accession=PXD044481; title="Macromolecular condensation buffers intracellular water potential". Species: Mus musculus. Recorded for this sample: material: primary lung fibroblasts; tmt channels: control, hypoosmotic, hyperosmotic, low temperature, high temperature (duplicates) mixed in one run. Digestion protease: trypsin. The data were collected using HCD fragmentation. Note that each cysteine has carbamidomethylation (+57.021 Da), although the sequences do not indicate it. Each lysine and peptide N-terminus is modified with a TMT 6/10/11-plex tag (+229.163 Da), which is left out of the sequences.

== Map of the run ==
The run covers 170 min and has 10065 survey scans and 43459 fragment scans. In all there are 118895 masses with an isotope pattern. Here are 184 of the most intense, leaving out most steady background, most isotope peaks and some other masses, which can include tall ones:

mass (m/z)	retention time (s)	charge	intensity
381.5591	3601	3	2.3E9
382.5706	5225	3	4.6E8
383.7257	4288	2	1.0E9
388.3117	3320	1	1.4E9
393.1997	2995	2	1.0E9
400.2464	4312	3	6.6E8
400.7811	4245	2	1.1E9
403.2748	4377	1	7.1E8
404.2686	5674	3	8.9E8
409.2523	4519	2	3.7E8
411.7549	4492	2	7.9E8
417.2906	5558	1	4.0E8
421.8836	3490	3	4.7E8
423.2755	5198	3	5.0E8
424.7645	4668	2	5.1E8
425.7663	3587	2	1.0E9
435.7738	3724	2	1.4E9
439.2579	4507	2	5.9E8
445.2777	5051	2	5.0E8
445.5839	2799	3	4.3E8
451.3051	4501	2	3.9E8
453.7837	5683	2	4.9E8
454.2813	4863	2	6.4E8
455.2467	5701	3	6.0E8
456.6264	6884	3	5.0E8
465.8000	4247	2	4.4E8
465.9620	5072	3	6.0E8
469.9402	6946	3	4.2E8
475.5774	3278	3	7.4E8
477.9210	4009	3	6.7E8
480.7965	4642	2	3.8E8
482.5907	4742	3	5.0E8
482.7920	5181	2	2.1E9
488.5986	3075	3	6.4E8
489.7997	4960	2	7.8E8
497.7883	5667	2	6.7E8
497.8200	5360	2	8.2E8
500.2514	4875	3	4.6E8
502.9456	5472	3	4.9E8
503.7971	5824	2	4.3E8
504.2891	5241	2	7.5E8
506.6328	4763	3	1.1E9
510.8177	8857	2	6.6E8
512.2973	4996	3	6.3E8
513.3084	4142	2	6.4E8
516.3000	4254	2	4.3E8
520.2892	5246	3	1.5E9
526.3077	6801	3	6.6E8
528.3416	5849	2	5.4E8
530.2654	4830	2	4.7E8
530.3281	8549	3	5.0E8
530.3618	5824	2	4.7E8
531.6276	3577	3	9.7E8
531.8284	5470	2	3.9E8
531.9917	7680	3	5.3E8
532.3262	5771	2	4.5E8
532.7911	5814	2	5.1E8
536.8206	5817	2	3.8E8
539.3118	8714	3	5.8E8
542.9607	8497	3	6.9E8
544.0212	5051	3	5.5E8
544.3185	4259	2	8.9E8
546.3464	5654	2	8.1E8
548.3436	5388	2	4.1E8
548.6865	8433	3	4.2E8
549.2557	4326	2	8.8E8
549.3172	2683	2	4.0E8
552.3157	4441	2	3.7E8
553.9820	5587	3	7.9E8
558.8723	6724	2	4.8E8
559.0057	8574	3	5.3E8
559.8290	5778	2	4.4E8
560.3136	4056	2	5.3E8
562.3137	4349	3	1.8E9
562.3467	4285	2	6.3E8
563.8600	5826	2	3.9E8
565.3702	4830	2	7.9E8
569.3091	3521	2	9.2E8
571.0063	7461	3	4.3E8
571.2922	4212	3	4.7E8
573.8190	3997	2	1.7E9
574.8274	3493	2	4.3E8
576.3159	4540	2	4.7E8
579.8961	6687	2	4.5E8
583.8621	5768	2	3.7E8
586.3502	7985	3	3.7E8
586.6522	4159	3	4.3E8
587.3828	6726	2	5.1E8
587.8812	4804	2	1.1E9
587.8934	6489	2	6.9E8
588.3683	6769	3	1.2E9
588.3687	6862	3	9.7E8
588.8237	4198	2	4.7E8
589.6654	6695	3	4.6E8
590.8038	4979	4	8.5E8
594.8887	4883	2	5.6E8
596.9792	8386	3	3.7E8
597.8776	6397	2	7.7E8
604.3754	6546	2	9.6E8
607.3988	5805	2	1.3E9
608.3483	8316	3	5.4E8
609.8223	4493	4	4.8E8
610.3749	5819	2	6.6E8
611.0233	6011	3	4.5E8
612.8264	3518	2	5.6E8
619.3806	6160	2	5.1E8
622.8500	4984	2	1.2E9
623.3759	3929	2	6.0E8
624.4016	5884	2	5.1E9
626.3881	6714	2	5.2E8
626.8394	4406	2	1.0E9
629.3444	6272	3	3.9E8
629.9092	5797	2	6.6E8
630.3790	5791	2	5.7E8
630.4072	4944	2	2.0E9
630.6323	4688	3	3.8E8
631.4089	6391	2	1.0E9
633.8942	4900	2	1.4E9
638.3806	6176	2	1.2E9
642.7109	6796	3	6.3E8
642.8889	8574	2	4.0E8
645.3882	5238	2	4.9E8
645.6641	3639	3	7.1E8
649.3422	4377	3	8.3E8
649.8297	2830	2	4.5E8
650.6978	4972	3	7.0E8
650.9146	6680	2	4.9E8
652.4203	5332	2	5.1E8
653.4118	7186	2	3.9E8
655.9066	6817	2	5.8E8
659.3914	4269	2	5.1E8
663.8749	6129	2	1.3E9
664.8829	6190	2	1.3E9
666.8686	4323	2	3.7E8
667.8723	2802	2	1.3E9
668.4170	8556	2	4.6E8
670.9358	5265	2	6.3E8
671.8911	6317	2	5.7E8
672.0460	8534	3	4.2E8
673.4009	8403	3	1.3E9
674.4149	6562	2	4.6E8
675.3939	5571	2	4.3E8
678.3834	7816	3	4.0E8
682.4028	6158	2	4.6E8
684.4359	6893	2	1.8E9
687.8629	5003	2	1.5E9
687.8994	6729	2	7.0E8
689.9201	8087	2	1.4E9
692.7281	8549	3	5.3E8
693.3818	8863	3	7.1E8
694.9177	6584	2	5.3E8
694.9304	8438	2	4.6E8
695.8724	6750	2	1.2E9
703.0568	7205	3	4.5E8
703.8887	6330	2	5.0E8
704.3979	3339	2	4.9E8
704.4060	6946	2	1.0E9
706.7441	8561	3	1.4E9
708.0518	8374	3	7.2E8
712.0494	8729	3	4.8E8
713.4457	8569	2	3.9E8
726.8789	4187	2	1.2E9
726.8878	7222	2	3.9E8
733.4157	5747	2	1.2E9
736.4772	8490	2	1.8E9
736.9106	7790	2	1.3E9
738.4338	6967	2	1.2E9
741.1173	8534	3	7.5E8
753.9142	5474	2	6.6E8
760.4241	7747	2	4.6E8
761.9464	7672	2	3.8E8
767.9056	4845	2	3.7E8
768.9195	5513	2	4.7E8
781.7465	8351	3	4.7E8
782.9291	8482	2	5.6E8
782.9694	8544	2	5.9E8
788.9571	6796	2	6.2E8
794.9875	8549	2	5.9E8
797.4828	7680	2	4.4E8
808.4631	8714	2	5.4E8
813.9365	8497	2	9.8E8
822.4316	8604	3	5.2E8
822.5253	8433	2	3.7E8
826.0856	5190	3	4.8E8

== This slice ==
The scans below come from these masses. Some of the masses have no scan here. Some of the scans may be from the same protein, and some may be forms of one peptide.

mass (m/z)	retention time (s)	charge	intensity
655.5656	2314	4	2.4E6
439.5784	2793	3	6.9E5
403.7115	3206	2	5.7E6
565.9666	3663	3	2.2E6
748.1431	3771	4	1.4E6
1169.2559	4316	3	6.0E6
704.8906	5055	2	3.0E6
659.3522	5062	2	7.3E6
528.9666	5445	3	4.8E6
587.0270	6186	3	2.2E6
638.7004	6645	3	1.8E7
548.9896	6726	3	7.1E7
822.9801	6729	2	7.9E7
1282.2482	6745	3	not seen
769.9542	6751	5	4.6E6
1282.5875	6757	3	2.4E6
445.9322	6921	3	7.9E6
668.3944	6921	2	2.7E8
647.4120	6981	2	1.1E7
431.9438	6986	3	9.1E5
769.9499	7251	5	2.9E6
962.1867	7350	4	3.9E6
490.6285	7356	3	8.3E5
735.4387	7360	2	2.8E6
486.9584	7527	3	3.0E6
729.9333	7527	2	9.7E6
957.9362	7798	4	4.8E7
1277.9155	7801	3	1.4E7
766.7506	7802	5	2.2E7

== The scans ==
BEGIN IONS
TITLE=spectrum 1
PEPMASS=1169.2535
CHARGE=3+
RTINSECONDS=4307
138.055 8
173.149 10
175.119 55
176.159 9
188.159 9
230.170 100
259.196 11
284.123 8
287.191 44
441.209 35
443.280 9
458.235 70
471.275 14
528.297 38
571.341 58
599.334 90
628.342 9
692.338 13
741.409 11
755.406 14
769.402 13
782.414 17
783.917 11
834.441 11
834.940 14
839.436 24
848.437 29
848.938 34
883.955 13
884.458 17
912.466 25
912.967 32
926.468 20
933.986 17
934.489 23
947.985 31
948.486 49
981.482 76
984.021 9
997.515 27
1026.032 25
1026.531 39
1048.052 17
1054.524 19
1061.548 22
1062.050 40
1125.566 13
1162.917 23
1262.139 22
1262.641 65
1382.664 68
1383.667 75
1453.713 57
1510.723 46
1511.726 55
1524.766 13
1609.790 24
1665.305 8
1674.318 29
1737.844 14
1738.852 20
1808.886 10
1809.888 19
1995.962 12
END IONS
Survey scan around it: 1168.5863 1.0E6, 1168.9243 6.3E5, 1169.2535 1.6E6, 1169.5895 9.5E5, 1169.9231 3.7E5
ID: GEAGAPGVKGESGSPGEN[+0.9840]GSPGPMGPRGLPGER as its M+1 isotope (prob. 60%)
Annotation: 230.170 (cleaved tag); 458.235 (y4); 175.119 (y1); 287.191 (b1); 441.209 (y4-NH3); 1609.790 (y32++); 1162.917 (precursor-H2O+++); 769.402 (b7); 741.409 (b12-NH3++); 259.196 (a1); 628.342 (y6)

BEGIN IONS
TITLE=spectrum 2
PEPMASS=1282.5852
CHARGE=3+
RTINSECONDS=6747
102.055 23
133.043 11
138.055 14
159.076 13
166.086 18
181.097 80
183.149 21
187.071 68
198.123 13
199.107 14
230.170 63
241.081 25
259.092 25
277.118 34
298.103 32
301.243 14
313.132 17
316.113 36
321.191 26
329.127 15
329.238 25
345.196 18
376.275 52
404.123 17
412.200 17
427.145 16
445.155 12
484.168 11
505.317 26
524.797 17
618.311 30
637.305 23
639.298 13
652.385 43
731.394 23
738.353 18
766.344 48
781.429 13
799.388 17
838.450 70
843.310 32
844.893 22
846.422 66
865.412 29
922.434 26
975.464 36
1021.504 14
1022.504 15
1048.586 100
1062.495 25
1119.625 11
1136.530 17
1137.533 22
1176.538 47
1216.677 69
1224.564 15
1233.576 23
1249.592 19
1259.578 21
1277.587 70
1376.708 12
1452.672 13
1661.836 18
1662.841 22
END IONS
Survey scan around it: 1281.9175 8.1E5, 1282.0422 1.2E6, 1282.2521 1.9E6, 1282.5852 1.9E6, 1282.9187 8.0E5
ID: VCELDESNTPM[+15.9949]CVCQDPTSCPAPIGEFEK as its M+1 isotope (prob. 70%) or VCELDESNTP[+15.9949]MCVCQDPTSCPAPIGEFEK as its M+1 isotope (prob. 25%)
Too few site-determining ions to place the modification firmly.
Annotation under the best match: 1048.586 (y7); 181.097 (int TP-H2O); 1277.587 (b9); 838.450 (y5); 1216.677 (y9); 187.071 (int GE); 846.422 (b5); 230.170 (cleaved tag); 376.275 (y1); 1176.538 (b8); 652.385 (y3); 975.464 (b6); 277.118 (int EF); 618.311 (b3); 505.317 (y2); 1062.495 (b7); 329.238 (b1); 731.394 (b4); 102.055 (E immonium); 1662.841 (y13 isotope); 1259.578 (b9-H2O); 1249.592 (a9); 1661.836 (y13); 404.123 (int CQD); 524.797 (y7++); 329.127 (int CPA); 301.243 (a1); 199.107 (int TP); 781.429 (y4); 159.076 (int GE-CO); 1376.708 (y10); 1119.625 (y8); 133.043 (C(cam) immonium)

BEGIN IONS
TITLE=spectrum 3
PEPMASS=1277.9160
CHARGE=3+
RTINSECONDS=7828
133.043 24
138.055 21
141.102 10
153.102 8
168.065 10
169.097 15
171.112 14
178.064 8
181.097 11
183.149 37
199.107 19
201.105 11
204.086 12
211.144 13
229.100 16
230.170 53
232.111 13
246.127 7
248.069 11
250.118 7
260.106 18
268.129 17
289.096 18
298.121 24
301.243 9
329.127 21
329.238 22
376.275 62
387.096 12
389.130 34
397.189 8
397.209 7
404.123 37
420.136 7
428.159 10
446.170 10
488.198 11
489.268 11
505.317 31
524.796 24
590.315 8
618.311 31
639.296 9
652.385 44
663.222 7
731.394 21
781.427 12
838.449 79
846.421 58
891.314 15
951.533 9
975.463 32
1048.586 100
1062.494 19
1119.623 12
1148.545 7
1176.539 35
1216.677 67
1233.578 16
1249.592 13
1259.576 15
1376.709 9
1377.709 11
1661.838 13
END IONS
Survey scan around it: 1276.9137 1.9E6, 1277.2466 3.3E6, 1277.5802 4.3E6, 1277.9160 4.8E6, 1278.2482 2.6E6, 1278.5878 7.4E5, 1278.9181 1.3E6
ID: VCELDESNTPMCVCQDPTSCPAPIGEFEK as its M+3 isotope (prob. 98%)
Annotation: 1048.586 (y7); 838.449 (y5); 1216.677 (y9); 376.275 (y1); 846.421 (b5); 230.170 (cleaved tag); 652.385 (y3); 404.123 (int CQD); 183.149 (int PI-CO); 1176.539 (b8); 389.130 (int PMC); 975.463 (b6); 505.317 (y2); 618.311 (b3); 524.796 (y7++); 133.043 (C(cam) immonium); 329.238 (b1); 329.127 (int CPA); 731.394 (b4); 1062.494 (b7); 199.107 (int TP); 260.106 (int CV); 289.096 (int CQ); 229.100 (int PM); 169.097 (int PA); 1259.576 (b9-H2O); 171.112 (int IG); 232.111 (int CV-CO); 211.144 (int PI); 1661.838 (y13); 1119.623 (y8); 781.427 (y4); 181.097 (int TP-H2O); 489.268 (b2); 488.198 (int PMCV); 248.069 (int SC); 201.105 (int PM-CO); 1377.709 (y10 isotope); 141.102 (int PA-CO); 446.170 (int PTSC); 301.243 (a1); 1376.709 (y10); 951.533 (y6); 590.315 (a3); 1148.545 (a8); 397.209 (int PIGE); 420.136 (int CVC)

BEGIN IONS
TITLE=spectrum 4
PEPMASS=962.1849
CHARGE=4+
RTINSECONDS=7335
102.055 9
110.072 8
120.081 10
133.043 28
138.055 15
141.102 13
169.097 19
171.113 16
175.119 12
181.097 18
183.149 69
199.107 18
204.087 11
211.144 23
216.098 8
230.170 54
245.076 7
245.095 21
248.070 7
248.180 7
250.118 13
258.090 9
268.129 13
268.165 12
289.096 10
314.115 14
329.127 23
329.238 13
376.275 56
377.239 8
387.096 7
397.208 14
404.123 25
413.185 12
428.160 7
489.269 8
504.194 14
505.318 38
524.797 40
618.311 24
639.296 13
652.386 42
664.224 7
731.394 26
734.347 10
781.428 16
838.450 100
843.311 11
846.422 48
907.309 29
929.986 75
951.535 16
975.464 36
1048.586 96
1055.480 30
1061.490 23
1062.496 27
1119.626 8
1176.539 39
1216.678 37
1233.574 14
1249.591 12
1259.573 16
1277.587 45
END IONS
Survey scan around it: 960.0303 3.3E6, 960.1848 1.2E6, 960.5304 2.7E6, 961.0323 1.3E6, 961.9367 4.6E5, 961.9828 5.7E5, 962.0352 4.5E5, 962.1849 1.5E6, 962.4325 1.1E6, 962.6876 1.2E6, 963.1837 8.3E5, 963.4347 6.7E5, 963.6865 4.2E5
ID: VCELDESNTPM[+15.9949]CVCQDPTSCPAPIGEFEK as its M+1 isotope (prob. 60%) or VCELDESNTPMCVCQDP[+15.9949]TSCPAPIGEFEK as its M+1 isotope (prob. 20%) or VCELDESNTP[+15.9949]MCVCQDPTSCPAPIGEFEK as its M+1 isotope (prob. 20%)
Too few site-determining ions to place the modification firmly.
Annotation under the best match: 838.450 (y5); 1048.586 (y7); 183.149 (int PI-CO); 376.275 (y1); 230.170 (cleaved tag); 846.422 (b5); 1277.587 (b9); 652.386 (y3); 524.797 (y7++); 1176.539 (b8); 505.318 (y2); 1216.678 (y9); 975.464 (b6); 133.043 (C(cam) immonium); 1062.496 (b7); 731.394 (b4); 404.123 (int CQD); 618.311 (b3); 329.127 (int CPA); 211.144 (int PI); 245.095 (int PM[+15.9949]); 169.097 (int PA); 199.107 (int TP); 181.097 (int TP-H2O); 1259.573 (b9-H2O); 951.535 (y6); 781.428 (y4); 171.113 (int IG); 397.208 (int PIGE); 504.194 (int PM[+15.9949]CV); 329.238 (b1); 141.102 (int PA-CO); 1249.591 (a9); 268.165 (int PIG); 120.081 (F immonium); 289.096 (int CQ); 102.055 (E immonium); 258.090 (int CP); 489.269 (b2); 216.098 (int NT); 1119.626 (y8); 248.070 (int SC); 245.076 (int DE); 664.224 (int PM[+15.9949]CVC)

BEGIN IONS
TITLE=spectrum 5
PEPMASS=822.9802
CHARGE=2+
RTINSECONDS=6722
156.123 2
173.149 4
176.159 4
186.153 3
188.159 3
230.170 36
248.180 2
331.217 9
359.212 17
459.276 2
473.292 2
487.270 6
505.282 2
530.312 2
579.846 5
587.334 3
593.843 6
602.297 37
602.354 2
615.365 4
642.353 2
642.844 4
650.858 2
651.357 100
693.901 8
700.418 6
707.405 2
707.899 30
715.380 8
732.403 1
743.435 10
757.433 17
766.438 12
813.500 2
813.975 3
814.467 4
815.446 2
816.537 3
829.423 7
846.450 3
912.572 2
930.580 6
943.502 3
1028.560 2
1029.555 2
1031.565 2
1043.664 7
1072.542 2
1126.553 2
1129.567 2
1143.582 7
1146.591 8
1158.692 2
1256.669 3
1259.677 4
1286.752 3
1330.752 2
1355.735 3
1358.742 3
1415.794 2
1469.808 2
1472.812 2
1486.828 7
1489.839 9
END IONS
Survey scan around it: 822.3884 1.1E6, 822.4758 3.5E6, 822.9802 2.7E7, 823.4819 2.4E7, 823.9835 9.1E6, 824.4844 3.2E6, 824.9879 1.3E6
ID: EQDINKDLVI (prob. 99%)
Annotation: 651.357 (b7++); 602.297 (b3); 230.170 (cleaved tag); 707.899 (b8++); 359.212 (b1); 757.433 (b9++); 331.217 (a1); 715.380 (b4); 829.423 (b5); 1043.664 (y7); 700.418 (int DINK); 487.270 (b2); 593.843 (b6++); 930.580 (y6); 579.846 (y8++); 814.467 (precursor-NH3++); 642.844 (b7-NH3++); 816.537 (y5); 1286.752 (y9); 587.334 (int NKD); 813.975 (precursor-H2O++); 459.276 (y4); 912.572 (y6-H2O); 1158.692 (y8); 642.353 (b7-H2O++); 473.292 (int KD)

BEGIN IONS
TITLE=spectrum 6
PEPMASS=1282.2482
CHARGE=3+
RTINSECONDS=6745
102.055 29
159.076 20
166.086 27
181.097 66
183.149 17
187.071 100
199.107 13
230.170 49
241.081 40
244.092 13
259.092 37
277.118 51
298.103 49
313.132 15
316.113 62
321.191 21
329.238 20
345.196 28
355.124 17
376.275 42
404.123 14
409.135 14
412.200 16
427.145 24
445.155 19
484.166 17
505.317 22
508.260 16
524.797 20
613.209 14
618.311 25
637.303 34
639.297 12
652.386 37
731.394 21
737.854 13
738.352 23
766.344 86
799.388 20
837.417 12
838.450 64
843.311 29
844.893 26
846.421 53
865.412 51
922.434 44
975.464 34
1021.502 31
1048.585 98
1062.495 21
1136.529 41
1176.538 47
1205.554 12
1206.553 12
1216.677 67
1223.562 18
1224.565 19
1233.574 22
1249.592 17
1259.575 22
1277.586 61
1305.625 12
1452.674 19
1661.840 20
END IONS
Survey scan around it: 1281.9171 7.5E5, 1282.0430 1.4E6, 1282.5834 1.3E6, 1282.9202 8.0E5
ID: VCELDESNTPM[+15.9949]CVCQDPTSCPAPIGEFEK (prob. 99%)
Annotation: 1048.585 (y7); 1216.677 (y9); 838.450 (y5); 1277.586 (b9); 846.421 (b5); 230.170 (cleaved tag); 1176.538 (b8); 376.275 (y1); 652.386 (y3); 975.464 (b6); 102.055 (E immonium); 618.311 (b3); 505.317 (y2); 1259.575 (b9-H2O); 1062.495 (b7); 731.394 (b4); 1661.840 (y13); 524.797 (y7++); 329.238 (b1); 1249.592 (a9); 404.123 (int CQD)

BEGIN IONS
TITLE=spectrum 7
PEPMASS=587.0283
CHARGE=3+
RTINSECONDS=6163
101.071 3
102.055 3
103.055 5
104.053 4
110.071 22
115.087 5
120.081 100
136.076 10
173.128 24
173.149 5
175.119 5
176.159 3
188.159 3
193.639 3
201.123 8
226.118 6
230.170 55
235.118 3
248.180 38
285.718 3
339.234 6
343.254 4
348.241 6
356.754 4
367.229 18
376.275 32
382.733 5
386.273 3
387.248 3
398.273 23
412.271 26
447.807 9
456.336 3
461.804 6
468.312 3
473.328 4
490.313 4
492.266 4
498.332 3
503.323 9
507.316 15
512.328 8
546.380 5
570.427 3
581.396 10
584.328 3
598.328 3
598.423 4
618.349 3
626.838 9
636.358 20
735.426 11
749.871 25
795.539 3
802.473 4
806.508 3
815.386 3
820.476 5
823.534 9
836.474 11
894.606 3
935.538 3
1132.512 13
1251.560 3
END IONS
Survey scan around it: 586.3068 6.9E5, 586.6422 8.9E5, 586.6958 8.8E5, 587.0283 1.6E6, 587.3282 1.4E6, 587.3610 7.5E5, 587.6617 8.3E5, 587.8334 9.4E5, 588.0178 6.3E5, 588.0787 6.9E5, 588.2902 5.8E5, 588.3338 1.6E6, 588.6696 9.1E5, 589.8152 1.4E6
ID: RVIPQVTVEMK as its M+1 isotope (prob. 99%)
Annotation: 230.170 (cleaved tag); 376.275 (y1); 412.271 (b5++); 636.358 (y3); 507.316 (y2); 735.426 (y4); 836.474 (y5); 581.396 (b3-NH3); 823.534 (b5); 503.323 (b7-H2O++); 512.328 (b7++); 461.804 (b6++); 348.241 (b4++); 339.234 (b4-H2O++); 104.053 (M immonium); 598.423 (b3); 193.639 (b1++); 468.312 (b2-NH3); 102.055 (E immonium); 101.071 (Q immonium); 795.539 (a5); 618.349 (y3-H2O); 806.508 (b5-NH3); 570.427 (a3); 386.273 (b1); 935.538 (y6)

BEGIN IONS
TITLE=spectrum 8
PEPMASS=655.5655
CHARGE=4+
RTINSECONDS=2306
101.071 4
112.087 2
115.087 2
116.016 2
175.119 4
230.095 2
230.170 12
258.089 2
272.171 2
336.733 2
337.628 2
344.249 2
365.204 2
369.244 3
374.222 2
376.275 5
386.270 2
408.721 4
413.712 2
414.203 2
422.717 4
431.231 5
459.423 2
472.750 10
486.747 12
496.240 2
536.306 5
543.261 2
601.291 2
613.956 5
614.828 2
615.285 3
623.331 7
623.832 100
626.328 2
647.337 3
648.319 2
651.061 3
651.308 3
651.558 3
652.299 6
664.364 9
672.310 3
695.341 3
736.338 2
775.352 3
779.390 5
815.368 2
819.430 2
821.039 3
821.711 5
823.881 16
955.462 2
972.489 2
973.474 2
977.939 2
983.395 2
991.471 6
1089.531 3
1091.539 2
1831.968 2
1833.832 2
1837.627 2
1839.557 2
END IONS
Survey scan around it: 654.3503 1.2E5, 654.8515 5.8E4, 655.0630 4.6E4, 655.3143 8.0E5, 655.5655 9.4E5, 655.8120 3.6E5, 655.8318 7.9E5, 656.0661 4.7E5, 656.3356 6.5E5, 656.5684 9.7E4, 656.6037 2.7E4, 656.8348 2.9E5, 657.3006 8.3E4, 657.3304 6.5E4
ID: RPCNSQPCNQRPDDQCK as its M+1 isotope (prob. 99%)
Annotation: 823.881 (y11++); 486.747 (b6++); 230.170 (cleaved tag); 664.364 (y3); 991.471 (y6); 652.299 (b14+++); 376.275 (y1); 779.390 (y4); 613.956 (b13+++); 536.306 (y2); 422.717 (b5++); 101.071 (Q immonium); 775.352 (y10++); 615.285 (b8++); 695.341 (y9++); 651.308 (precursor-NH3++++ isotope); 651.558 (precursor-NH3++++ 2nd isotope); 651.061 (precursor-NH3++++); 647.337 (y3-NH3); 672.310 (b9++); 972.489 (b6); 386.270 (b1); 626.328 (b3-NH3); 496.240 (y6++); 977.939 (b14++); 543.261 (b11+++); 414.203 (b5-NH3++); 112.087 (R-NH3 immonium); 736.338 (b10++); 955.462 (b6-NH3); 815.368 (y11-NH3++); 413.712 (b5-H2O++)

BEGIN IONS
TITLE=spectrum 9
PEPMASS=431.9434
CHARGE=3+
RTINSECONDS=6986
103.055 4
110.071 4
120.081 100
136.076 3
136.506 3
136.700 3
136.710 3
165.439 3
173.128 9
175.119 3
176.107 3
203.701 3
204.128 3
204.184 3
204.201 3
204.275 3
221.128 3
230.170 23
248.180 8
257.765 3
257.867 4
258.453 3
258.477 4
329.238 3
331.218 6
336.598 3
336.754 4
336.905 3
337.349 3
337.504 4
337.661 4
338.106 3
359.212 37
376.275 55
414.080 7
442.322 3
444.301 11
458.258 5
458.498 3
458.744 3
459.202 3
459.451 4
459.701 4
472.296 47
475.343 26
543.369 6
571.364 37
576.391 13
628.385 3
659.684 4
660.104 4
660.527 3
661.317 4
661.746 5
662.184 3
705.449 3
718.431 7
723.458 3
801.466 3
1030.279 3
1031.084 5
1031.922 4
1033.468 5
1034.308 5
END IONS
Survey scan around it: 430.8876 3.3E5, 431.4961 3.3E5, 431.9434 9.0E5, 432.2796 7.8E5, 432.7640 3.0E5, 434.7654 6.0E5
ID: EIVFTVK (prob. 98%)
Annotation: 120.081 (F immonium); 376.275 (y1); 472.296 (b2); 359.212 (b1); 571.364 (b3); 475.343 (y2); 230.170 (cleaved tag); 576.391 (y3); 444.301 (a2); 718.431 (b4); 331.218 (a1); 543.369 (a3); 801.466 (b5-H2O); 723.458 (y4); 705.449 (y4-H2O)

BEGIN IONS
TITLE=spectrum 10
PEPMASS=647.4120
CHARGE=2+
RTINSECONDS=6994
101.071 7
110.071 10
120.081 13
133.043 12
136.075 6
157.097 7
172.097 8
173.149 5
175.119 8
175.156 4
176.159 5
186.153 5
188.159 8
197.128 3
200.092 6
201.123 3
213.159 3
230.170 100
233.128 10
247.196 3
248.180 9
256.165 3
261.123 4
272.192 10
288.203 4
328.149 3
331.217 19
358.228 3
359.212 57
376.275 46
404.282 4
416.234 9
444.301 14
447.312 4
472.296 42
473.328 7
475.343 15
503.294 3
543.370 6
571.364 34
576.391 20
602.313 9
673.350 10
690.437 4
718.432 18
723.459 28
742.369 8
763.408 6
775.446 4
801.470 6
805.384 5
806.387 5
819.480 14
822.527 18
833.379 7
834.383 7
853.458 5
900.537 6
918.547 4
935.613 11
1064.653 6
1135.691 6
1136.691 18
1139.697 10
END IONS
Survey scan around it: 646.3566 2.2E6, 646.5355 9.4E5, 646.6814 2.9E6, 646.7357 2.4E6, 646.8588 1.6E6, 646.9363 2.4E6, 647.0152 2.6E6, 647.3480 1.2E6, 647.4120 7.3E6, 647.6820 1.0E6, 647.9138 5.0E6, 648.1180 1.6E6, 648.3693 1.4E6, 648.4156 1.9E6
The same neutral mass as scan 9, at another charge and at about the same time. Recurring here: that scan's b1, b2, b3, b4, y1, y2, y3 and y4.
ID: EIVFTVK (prob. 99%)
Annotation: 230.170 (cleaved tag); 359.212 (b1); 376.275 (y1); 472.296 (b2); 571.364 (b3); 723.459 (y4); 576.391 (y3); 331.217 (a1); 718.432 (b4); 822.527 (y5); 475.343 (y2); 819.480 (b5); 444.301 (a2); 120.081 (F immonium); 935.613 (y6); 801.470 (b5-H2O); 543.370 (a3); 900.537 (b6-H2O); 918.547 (b6); 690.437 (a4); 213.159 (int IV); 201.123 (int TV)

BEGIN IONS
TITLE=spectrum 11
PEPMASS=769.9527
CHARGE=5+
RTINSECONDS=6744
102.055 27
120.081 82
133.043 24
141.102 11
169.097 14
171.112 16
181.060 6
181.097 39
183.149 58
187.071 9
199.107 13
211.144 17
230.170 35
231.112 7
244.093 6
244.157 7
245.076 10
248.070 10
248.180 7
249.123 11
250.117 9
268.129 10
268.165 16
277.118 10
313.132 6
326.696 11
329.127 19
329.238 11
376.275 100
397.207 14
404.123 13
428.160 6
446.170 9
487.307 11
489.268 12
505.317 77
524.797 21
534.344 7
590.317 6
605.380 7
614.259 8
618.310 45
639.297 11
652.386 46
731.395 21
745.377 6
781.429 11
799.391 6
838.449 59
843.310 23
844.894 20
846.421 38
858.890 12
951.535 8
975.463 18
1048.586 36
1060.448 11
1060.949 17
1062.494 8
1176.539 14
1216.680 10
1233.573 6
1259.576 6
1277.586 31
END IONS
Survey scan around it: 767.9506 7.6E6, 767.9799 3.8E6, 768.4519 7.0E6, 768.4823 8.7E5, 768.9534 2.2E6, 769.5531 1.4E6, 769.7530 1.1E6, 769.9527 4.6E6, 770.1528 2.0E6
ID: VCELDESNTPM[+15.9949]CVCQDPTSCPAPIGEFEK as its M+1 isotope (prob. 60%) or VCELDESNTPMCVCQDP[+15.9949]TSCPAPIGEFEK as its M+1 isotope (prob. 20%) or VCELDESNTP[+15.9949]MCVCQDPTSCPAPIGEFEK as its M+1 isotope (prob. 20%)
Too few site-determining ions to place the modification firmly.
Annotation under the best match: 376.275 (y1); 120.081 (F immonium); 505.317 (y2); 838.449 (y5); 183.149 (int PI-CO); 652.386 (y3); 618.310 (b3); 181.097 (int TP-H2O); 846.421 (b5); 1048.586 (y7); 230.170 (cleaved tag); 1277.586 (b9); 102.055 (E immonium); 133.043 (C(cam) immonium); 731.395 (b4); 524.797 (y7++); 329.127 (int CPA); 975.463 (b6); 211.144 (int PI); 171.112 (int IG); 268.165 (int PIG); 169.097 (int PA); 1176.539 (b8); 397.207 (int PIGE); 199.107 (int TP); 404.123 (int CQD); 489.268 (b2); 326.696 (y3++); 249.123 (int EF-CO); 781.429 (y4); 329.238 (b1); 487.307 (y2-H2O); 141.102 (int PA-CO); 245.076 (int DE); 277.118 (int EF); 1216.680 (y9); 248.070 (int SC); 187.071 (int GE); 446.170 (int PTSC); 614.259 (int PTSCPA); 1062.494 (b7); 951.535 (y6); 244.157 (y2-H2O++); 1259.576 (b9-H2O); 244.093 (int QD); 590.317 (a3)

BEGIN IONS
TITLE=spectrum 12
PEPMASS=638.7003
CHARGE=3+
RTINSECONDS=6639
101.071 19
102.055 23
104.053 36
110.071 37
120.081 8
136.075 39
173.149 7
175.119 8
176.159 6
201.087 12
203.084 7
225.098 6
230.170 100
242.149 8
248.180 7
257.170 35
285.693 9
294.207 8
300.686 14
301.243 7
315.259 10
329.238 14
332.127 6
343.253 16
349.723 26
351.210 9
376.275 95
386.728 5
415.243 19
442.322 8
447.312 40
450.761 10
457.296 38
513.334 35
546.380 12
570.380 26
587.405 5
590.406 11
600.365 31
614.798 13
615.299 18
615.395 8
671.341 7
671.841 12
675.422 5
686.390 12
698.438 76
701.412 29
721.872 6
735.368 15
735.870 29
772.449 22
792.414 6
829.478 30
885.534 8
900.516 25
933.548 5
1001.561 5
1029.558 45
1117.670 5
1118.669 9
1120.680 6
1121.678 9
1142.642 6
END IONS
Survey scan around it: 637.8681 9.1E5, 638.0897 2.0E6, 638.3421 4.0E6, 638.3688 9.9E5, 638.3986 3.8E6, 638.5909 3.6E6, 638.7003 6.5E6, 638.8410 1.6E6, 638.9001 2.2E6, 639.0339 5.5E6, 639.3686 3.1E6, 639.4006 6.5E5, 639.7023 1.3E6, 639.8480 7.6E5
ID: VQLQMAELATSHK (prob. 99%)
Annotation: 230.170 (cleaved tag); 376.275 (y1); 698.438 (b4); 1029.558 (b7); 457.296 (b2); 110.071 (H immonium); 104.053 (M immonium); 513.334 (y2); 257.170 (y2++); 600.365 (y3); 829.478 (b5); 701.412 (y4); 570.380 (b3); 900.516 (b6); 102.055 (E immonium); 772.449 (y5); 101.071 (Q immonium); 300.686 (y3++); 329.238 (b1); 201.087 (int AE); 351.210 (y4++); 242.149 (int QL); 885.534 (y6); 301.243 (a1); 203.084 (int MA); 332.127 (int MAE); 225.098 (int SH); 1142.642 (b8); 386.728 (y5++); 1001.561 (a7)

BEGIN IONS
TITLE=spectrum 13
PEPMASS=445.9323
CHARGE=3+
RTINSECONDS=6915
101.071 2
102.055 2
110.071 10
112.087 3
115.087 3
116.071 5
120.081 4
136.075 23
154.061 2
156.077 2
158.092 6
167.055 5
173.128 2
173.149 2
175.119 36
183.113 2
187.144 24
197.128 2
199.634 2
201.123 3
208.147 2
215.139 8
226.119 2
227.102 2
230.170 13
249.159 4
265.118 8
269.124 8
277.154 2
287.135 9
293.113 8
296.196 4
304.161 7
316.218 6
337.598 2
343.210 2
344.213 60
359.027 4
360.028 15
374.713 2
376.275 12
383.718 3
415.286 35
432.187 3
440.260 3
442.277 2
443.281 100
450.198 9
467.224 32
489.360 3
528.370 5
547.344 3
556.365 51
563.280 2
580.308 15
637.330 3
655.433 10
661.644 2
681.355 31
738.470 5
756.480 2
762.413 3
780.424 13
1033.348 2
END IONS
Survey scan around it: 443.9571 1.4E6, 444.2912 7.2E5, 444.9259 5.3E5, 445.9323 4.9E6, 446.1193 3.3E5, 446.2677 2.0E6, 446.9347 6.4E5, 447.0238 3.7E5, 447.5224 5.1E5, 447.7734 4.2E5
ID: NVLVTLYER (prob. 99%)
Annotation: 443.281 (b2); 344.213 (b1); 556.365 (b3); 175.119 (y1); 415.286 (a2); 467.224 (y3); 681.355 (y5); 187.144 (int TL-CO); 136.075 (Y immonium); 580.308 (y4); 780.424 (y6); 230.170 (cleaved tag); 655.433 (b4); 450.198 (y3-NH3); 287.135 (y2-NH3); 293.113 (int YE); 215.139 (int TL); 265.118 (int YE-CO); 304.161 (y2); 158.092 (y1-NH3); 316.218 (a1); 528.370 (a3); 738.470 (b5-H2O); 249.159 (int LY-CO); 762.413 (y6-H2O); 440.260 (precursor-NH3+++); 112.087 (R-NH3 immonium); 201.123 (int VT); 183.113 (int VT-H2O); 277.154 (int LY); 173.128 (int VT-CO); 102.055 (E immonium); 756.480 (b5); 563.280 (y4-NH3); 197.128 (int TL-H2O)

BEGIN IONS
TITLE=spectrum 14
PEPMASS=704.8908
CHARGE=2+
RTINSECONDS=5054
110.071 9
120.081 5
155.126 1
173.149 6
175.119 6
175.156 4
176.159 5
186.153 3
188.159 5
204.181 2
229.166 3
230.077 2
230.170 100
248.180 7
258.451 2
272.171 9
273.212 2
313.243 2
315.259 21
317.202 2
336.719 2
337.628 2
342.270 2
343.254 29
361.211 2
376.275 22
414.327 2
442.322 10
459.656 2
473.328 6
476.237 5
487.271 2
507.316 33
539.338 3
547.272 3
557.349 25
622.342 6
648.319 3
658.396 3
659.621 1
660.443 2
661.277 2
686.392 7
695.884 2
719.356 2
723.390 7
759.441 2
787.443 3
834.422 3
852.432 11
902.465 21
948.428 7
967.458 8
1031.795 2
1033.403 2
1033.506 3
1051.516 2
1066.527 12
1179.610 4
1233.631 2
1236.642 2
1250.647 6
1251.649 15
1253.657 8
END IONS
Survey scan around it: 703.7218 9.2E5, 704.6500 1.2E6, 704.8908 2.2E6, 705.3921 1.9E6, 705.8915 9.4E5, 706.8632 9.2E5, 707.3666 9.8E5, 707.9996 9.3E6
ID: IVDETDMK (prob. 99%)
Annotation: 230.170 (cleaved tag); 507.316 (y2); 343.254 (b1); 557.349 (b3); 376.275 (y1); 315.259 (a1); 902.465 (b6); 1066.527 (y7); 852.432 (y5); 442.322 (b2); 967.458 (y6); 686.392 (b4); 723.390 (y4); 622.342 (y3); 658.396 (a4); 1033.506 (b7); 787.443 (b5); 834.422 (y5-H2O); 539.338 (b3-H2O); 414.327 (a2); 695.884 (precursor-H2O++); 759.441 (a5)

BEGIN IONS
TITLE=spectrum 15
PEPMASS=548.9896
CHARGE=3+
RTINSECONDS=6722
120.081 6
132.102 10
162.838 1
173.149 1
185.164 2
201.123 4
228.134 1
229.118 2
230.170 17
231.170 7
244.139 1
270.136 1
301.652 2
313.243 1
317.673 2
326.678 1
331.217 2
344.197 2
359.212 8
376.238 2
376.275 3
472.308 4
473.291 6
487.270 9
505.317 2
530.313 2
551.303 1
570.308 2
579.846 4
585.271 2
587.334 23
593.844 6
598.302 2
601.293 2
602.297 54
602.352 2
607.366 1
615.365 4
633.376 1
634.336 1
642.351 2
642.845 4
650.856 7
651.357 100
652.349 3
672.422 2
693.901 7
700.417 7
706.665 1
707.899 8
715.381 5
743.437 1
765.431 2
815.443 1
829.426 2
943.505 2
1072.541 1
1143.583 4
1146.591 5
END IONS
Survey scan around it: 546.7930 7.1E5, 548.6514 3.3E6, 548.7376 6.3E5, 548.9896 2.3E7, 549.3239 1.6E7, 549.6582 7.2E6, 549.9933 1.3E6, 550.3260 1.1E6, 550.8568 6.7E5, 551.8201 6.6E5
The same neutral mass as scan 5, at another charge and at about the same time. The peaks in common include that scan's b2, b3, b4, b5, b6++, b7++, b8++ and y8++.
ID: EQDINKDLVI (prob. 99%)
Annotation: 651.357 (b7++); 602.297 (b3); 587.334 (int NKD); 230.170 (cleaved tag); 132.102 (y1); 487.270 (b2); 707.899 (b8++); 359.212 (b1); 700.417 (int DINK); 231.170 (y2); 593.844 (b6++); 473.291 (int KD); 715.381 (b4); 472.308 (int NK); 642.845 (b7-NH3++); 201.123 (int DI-CO); 579.846 (y8++); 642.351 (b7-H2O++); 585.271 (b3-NH3); 331.217 (a1); 229.118 (int DI); 829.426 (b5); 228.134 (int IN)

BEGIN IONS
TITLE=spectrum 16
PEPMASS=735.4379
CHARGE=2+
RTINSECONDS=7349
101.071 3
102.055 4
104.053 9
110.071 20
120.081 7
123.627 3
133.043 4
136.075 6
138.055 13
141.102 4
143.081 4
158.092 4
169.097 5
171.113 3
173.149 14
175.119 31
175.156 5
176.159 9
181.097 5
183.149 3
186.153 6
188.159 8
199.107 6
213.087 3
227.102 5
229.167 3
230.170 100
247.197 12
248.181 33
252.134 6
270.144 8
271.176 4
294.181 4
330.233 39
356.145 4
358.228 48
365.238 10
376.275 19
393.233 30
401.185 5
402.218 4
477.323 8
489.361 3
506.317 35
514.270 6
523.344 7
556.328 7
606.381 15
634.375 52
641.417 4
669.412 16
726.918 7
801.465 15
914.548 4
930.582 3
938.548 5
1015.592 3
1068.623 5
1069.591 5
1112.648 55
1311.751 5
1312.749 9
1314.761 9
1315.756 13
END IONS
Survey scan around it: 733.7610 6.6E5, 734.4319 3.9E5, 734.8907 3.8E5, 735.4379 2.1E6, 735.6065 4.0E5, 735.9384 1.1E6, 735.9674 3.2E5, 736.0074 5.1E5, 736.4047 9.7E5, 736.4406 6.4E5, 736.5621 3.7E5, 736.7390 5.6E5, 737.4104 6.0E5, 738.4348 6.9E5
ID: QPTLPATMLIR (prob. 99%)
Annotation: 230.170 (cleaved tag); 1112.648 (y10); 358.228 (b1); 330.233 (a1); 175.119 (y1); 669.412 (b4); 801.465 (y7); 104.053 (M immonium); 270.144 (int PAT); 556.328 (b3); 726.918 (precursor-NH3++); 252.134 (int PAT-H2O); 514.270 (int PATML); 1069.591 (b8); 938.548 (b7); 401.185 (int PATM); 914.548 (y8); 271.176 (y2-NH3); 641.417 (a4); 158.092 (y1-NH3); 1015.592 (y9); 101.071 (Q immonium)

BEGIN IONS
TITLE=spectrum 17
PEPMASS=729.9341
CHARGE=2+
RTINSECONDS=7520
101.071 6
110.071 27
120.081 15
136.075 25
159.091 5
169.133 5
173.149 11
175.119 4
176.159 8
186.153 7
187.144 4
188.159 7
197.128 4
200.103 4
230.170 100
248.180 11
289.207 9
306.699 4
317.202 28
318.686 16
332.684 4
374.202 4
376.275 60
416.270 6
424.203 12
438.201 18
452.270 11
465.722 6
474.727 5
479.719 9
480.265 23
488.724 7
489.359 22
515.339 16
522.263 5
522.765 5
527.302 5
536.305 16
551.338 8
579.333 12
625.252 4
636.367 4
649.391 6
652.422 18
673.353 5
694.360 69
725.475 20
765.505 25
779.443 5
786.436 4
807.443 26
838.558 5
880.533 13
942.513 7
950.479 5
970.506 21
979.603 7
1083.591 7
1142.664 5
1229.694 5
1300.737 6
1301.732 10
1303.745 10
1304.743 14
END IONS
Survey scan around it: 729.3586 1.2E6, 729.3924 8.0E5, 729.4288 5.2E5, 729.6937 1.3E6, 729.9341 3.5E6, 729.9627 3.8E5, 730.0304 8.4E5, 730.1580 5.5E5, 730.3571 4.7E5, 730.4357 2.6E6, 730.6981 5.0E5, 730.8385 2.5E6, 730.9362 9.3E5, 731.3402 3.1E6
ID: SYVDLYLK (prob. 99%)
Annotation: 230.170 (cleaved tag); 694.360 (b4); 376.275 (y1); 317.202 (b1); 807.443 (b5); 136.075 (Y immonium); 765.505 (y4); 480.265 (b2); 489.359 (y2); 970.506 (b6); 652.422 (y3); 880.533 (y5); 579.333 (b3); 452.270 (a2); 289.207 (a1); 551.338 (a3); 1083.591 (b7); 979.603 (y6); 942.513 (a6); 1142.664 (y7)

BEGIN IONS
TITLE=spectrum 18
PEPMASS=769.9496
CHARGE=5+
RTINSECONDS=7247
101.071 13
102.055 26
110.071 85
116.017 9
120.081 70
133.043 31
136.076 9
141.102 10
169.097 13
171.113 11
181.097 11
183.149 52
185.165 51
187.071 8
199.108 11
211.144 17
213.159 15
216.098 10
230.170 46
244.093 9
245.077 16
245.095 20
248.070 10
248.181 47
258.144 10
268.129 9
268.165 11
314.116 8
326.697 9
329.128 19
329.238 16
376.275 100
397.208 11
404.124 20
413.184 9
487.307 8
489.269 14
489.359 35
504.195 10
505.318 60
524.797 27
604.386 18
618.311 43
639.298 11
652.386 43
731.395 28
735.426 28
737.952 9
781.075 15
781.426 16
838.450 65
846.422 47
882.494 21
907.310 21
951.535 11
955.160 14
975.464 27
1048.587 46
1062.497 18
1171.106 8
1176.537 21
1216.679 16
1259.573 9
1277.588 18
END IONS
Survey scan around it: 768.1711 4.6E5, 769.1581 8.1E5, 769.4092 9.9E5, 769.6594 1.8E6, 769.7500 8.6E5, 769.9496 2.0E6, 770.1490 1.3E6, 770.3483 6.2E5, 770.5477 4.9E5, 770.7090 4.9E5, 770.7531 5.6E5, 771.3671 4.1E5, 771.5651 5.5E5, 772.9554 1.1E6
ID: VCELDESNTPM[+15.9949]CVCQDPTSCPAPIGEFEK as its M+1 isotope (prob. 60%) or VCELDESNTPMCVCQDP[+15.9949]TSCPAPIGEFEK as its M+1 isotope (prob. 20%) or VCELDESNTP[+15.9949]MCVCQDPTSCPAPIGEFEK as its M+1 isotope (prob. 20%)
Too few site-determining ions to place the modification firmly.
Annotation under the best match: 376.275 (y1); 120.081 (F immonium); 838.450 (y5); 505.318 (y2); 183.149 (int PI-CO); 846.422 (b5); 230.170 (cleaved tag); 1048.587 (y7); 618.311 (b3); 652.386 (y3); 133.043 (C(cam) immonium); 731.395 (b4); 975.464 (b6); 524.797 (y7++); 102.055 (E immonium); 1176.537 (b8); 404.124 (int CQD); 245.095 (int PM[+15.9949]); 329.128 (int CPA); 1062.497 (b7); 1277.588 (b9); 211.144 (int PI); 329.238 (b1); 781.426 (y4); 245.077 (int DE); 1216.679 (y9); 489.269 (b2); 169.097 (int PA); 101.071 (Q immonium); 951.535 (y6); 181.097 (int TP-H2O); 171.113 (int IG); 397.208 (int PIGE); 199.108 (int TP); 268.165 (int PIG); 216.098 (int NT); 504.195 (int PM[+15.9949]CV); 141.102 (int PA-CO); 248.070 (int SC); 326.697 (y3++); 244.093 (int QD); 1259.573 (b9-H2O); 487.307 (y2-H2O); 187.071 (int GE)

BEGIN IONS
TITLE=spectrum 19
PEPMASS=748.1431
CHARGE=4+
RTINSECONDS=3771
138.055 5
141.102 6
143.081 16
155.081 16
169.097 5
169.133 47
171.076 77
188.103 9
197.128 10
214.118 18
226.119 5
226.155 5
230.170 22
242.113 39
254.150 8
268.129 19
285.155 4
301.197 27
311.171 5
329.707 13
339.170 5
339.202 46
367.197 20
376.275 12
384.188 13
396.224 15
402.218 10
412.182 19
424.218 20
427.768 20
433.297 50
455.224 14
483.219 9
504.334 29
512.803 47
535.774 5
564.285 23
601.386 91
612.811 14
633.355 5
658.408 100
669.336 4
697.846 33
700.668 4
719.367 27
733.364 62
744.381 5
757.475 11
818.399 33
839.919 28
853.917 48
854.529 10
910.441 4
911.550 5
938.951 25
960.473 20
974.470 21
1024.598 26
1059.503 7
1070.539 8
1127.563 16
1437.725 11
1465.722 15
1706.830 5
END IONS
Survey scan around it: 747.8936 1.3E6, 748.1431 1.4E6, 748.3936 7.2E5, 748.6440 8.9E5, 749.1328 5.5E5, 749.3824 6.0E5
ID: no peptide assigned

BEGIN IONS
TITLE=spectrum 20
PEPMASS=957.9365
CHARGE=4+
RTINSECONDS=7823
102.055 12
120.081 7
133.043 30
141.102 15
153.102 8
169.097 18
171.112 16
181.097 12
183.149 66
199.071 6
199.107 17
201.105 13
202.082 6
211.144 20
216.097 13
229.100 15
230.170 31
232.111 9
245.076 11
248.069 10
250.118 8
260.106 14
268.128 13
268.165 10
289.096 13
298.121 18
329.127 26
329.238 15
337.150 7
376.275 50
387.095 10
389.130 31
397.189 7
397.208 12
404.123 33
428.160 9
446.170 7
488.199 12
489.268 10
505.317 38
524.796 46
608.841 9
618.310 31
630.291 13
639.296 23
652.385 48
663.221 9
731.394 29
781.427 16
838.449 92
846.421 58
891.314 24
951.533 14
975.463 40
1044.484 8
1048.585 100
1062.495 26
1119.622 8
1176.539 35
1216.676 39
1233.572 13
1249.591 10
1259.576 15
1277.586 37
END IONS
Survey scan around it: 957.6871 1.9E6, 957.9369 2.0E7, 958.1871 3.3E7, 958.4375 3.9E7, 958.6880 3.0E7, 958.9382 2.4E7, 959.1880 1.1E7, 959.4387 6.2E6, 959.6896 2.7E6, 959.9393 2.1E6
Relative to scan 6, this peptide measures about 16.01 Da lighter. The peaks in common include that scan's b9, y1, y2, y3, y5, y7, y7++ and y9.
ID: VCELDESNTPMCVCQDPTSCPAPIGEFEK (prob. 99%)
Annotation: 1048.585 (y7); 838.449 (y5); 183.149 (int PI-CO); 846.421 (b5); 376.275 (y1); 652.385 (y3); 524.796 (y7++); 975.463 (b6); 1216.676 (y9); 505.317 (y2); 1277.586 (b9); 1176.539 (b8); 404.123 (int CQD); 230.170 (cleaved tag); 389.130 (int PMC); 618.310 (b3); 133.043 (C(cam) immonium); 731.394 (b4); 329.127 (int CPA); 1062.495 (b7); 211.144 (int PI); 169.097 (int PA); 199.107 (int TP); 781.427 (y4); 171.112 (int IG); 229.100 (int PM); 141.102 (int PA-CO); 329.238 (b1); 1259.576 (b9-H2O); 951.533 (y6); 260.106 (int CV); 201.105 (int PM-CO); 289.096 (int CQ); 216.097 (int NT); 488.199 (int PMCV); 102.055 (E immonium); 181.097 (int TP-H2O); 397.208 (int PIGE); 245.076 (int DE); 268.165 (int PIG); 489.268 (b2); 1249.591 (a9); 248.069 (int SC); 232.111 (int CV-CO); 608.841 (y9++); 1044.484 (b7-H2O); 1119.622 (y8); 120.081 (F immonium); 446.170 (int PTSC); 202.082 (int SN)

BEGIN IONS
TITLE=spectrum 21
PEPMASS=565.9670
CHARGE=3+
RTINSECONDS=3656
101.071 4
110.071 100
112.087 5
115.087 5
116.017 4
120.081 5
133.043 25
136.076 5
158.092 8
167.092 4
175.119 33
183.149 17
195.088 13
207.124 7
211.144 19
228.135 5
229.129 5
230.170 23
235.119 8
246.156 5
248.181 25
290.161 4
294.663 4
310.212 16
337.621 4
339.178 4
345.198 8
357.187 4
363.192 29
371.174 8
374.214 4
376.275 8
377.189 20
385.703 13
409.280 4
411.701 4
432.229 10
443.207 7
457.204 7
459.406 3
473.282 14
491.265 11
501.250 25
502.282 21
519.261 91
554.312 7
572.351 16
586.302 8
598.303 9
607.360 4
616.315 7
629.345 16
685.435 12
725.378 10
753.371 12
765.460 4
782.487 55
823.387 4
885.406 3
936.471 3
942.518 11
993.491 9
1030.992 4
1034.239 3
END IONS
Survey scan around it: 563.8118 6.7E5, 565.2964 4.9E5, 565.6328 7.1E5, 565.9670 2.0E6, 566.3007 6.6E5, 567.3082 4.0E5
ID: DSSPHCPLVVQAR as its M+1 isotope (prob. 99%)
Annotation: 110.071 (H immonium); 519.261 (b3); 782.487 (y7); 175.119 (y1); 133.043 (C(cam) immonium); 501.250 (b3-H2O); 230.170 (cleaved tag); 377.189 (b5++); 211.144 (int PL); 183.149 (int PL-CO); 310.212 (int PLV); 572.351 (y5); 473.282 (y4); 753.371 (b5); 685.435 (y6); 942.518 (y8); 491.265 (a3); 432.229 (b2); 725.378 (b11++); 598.303 (b4-H2O); 158.092 (y1-NH3); 345.198 (b1); 371.174 (int CPL); 235.119 (int PH); 207.124 (int PH-CO); 616.315 (b4); 457.204 (b6++); 228.135 (int VQ); 112.087 (R-NH3 immonium); 246.156 (y2); 229.129 (y2-NH3); 357.187 (y3-NH3); 101.071 (Q immonium); 409.280 (int PLVV); 374.214 (y3); 765.460 (y7-NH3)

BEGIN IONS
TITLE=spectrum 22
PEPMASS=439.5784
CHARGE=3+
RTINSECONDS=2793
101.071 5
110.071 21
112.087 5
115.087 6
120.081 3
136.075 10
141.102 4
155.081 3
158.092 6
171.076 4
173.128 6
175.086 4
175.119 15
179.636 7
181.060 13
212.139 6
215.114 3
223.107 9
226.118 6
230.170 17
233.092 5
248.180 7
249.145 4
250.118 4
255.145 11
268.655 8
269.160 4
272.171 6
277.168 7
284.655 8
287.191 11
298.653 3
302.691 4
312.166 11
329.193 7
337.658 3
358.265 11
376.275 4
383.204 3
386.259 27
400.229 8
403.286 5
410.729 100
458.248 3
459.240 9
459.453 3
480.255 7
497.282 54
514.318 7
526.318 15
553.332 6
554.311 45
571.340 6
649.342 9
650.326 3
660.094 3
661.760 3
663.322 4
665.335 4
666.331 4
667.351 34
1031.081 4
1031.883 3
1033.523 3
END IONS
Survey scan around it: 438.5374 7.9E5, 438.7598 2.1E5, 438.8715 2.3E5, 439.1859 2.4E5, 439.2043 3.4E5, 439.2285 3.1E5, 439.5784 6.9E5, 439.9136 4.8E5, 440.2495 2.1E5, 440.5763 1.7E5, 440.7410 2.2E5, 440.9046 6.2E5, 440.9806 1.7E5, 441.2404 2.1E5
ID: GPPGPQGPAGPR (prob. 65%) or GPPGPQGAPGPR (prob. 5%)
Two adjacent residues could be the other way round.
Annotation under the best match: 497.282 (y5); 230.170 (cleaved tag); 175.119 (y1); 312.166 (y3-NH3); 287.191 (b1); 255.145 (y2-NH3); 400.229 (y4); 480.255 (y5-NH3); 329.193 (y3); 226.118 (int GPA); 158.092 (y1-NH3); 272.171 (y2); 112.087 (R-NH3 immonium); 101.071 (Q immonium); 665.335 (y7-NH3); 249.145 (y5++); 383.204 (y4-NH3)

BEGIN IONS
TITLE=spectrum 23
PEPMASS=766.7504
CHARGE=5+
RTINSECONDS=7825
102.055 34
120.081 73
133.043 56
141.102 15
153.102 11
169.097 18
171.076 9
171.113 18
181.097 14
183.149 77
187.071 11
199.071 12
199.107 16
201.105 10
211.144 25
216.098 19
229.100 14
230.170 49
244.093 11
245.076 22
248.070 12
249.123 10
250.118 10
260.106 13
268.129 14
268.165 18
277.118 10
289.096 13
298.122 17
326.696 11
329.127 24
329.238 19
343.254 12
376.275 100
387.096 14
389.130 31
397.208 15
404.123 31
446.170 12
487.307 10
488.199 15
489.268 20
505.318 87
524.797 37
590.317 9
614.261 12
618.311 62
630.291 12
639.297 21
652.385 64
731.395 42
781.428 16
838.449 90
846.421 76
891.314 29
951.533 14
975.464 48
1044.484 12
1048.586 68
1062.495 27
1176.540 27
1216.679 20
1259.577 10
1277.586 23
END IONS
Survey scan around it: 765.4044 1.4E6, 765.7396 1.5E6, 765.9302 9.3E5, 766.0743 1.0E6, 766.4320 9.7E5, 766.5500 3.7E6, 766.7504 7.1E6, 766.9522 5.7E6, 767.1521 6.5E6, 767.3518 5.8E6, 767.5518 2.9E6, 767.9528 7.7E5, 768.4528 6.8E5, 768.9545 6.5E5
ID: VCELDESNTPMCVCQDPTSCPAPIGEFEK as its M+1 isotope (prob. 95%)
Annotation: 376.275 (y1); 838.449 (y5); 505.318 (y2); 183.149 (int PI-CO); 846.421 (b5); 120.081 (F immonium); 1048.586 (y7); 652.385 (y3); 618.311 (b3); 133.043 (C(cam) immonium); 230.170 (cleaved tag); 975.464 (b6); 731.395 (b4); 524.797 (y7++); 102.055 (E immonium); 389.130 (int PMC); 404.123 (int CQD); 1176.540 (b8); 1062.495 (b7); 211.144 (int PI); 329.127 (int CPA); 1277.586 (b9); 245.076 (int DE); 489.268 (b2); 1216.679 (y9); 216.098 (int NT); 329.238 (b1); 169.097 (int PA); 268.165 (int PIG); 171.113 (int IG); 781.428 (y4); 199.107 (int TP); 397.208 (int PIGE); 488.199 (int PMCV); 141.102 (int PA-CO); 951.533 (y6); 229.100 (int PM); 181.097 (int TP-H2O); 289.096 (int CQ); 260.106 (int CV); 1044.484 (b7-H2O); 614.261 (int PTSCPA); 446.170 (int PTSC); 248.070 (int SC); 244.093 (int QD); 326.696 (y3++); 187.071 (int GE); 249.123 (int EF-CO); 201.105 (int PM-CO); 487.307 (y2-H2O); 1259.577 (b9-H2O); 277.118 (int EF); 590.317 (a3)

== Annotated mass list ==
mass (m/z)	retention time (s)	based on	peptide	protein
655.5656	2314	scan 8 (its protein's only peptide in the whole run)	RPCNSQPCNQRPDDQCK as its M+1 isotope	Adamtsl4 (rests on one peptide)
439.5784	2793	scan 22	GPPGPQGPAGPR (uncertain)	-
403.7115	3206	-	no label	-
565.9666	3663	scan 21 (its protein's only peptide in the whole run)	DSSPHCPLVVQAR as its M+1 isotope	Adamtsl4 (rests on one peptide)
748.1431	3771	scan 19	no label	-
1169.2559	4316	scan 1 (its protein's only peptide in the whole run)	GEAGAPGVKGESGSPGEN[+0.9840]GSPGPMGPRGLPGER as its M+1 isotope (uncertain)	Col2a1 (or a close relative), if the peptide is right (rests on one peptide)
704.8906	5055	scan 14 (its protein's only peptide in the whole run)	IVDETDMK	Pld1 (rests on one peptide)
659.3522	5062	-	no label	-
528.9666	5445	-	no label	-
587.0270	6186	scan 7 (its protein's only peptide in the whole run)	RVIPQVTVEMK as its M+1 isotope	Top2a (rests on one peptide)
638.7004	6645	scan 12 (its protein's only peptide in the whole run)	VQLQMAELATSHK	Rabep2 (rests on one peptide)
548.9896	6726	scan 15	EQDINKDLVI	Sparc
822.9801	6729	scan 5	EQDINKDLVI	Sparc
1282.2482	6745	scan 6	VCELDESNTPM[+15.9949]CVCQDPTSCPAPIGEFEK	Sparc
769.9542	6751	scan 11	VCELDESNTPM[+15.9949]CVCQDPTSCPAPIGEFEK as its M+1 isotope (site uncertain)	Sparc
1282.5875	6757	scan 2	VCELDESNTPM[+15.9949]CVCQDPTSCPAPIGEFEK as its M+1 isotope (site uncertain)	Sparc
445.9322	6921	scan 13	NVLVTLYER	Sparc
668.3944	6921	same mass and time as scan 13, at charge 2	NVLVTLYER	Sparc
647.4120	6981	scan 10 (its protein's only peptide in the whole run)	EIVFTVK	Sc5d (rests on one peptide)
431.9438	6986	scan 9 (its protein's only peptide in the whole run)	EIVFTVK	Sc5d (rests on one peptide)
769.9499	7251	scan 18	VCELDESNTPM[+15.9949]CVCQDPTSCPAPIGEFEK as its M+1 isotope (site uncertain)	Sparc
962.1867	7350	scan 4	VCELDESNTPM[+15.9949]CVCQDPTSCPAPIGEFEK as its M+1 isotope (site uncertain)	Sparc
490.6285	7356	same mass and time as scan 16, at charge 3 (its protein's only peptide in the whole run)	QPTLPATMLIR	Nup50 (rests on one peptide)
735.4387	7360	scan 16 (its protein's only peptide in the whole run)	QPTLPATMLIR	Nup50 (rests on one peptide)
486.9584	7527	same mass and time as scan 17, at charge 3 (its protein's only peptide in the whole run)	SYVDLYLK	Top2a (rests on one peptide)
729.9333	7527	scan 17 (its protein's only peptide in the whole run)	SYVDLYLK	Top2a (rests on one peptide)
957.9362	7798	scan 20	VCELDESNTPMCVCQDPTSCPAPIGEFEK	Sparc
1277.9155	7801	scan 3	VCELDESNTPMCVCQDPTSCPAPIGEFEK as its M+3 isotope	Sparc
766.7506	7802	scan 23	VCELDESNTPMCVCQDPTSCPAPIGEFEK as its M+1 isotope	Sparc

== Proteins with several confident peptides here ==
- Scans 2, 3, 4, 5, 6, 11, 13, 15, 18, 20 and 23: 3 peptides of SPARC (Sparc, P07214). These scans cover residues 81-109, 172-180 and 293-302 of its 302 residues.
- Scans 7 and 17: 2 peptides of DNA topoisomerase 2-alpha (Top2a, Q01320). These scans cover residues 268-275 and 1216-1226 of its 1528 residues.
- Scans 8 and 21: 2 peptides of ADAMTS-like protein 4 (Adamtsl4, Q80T21). These scans cover residues 980-1009 of its 1036 residues.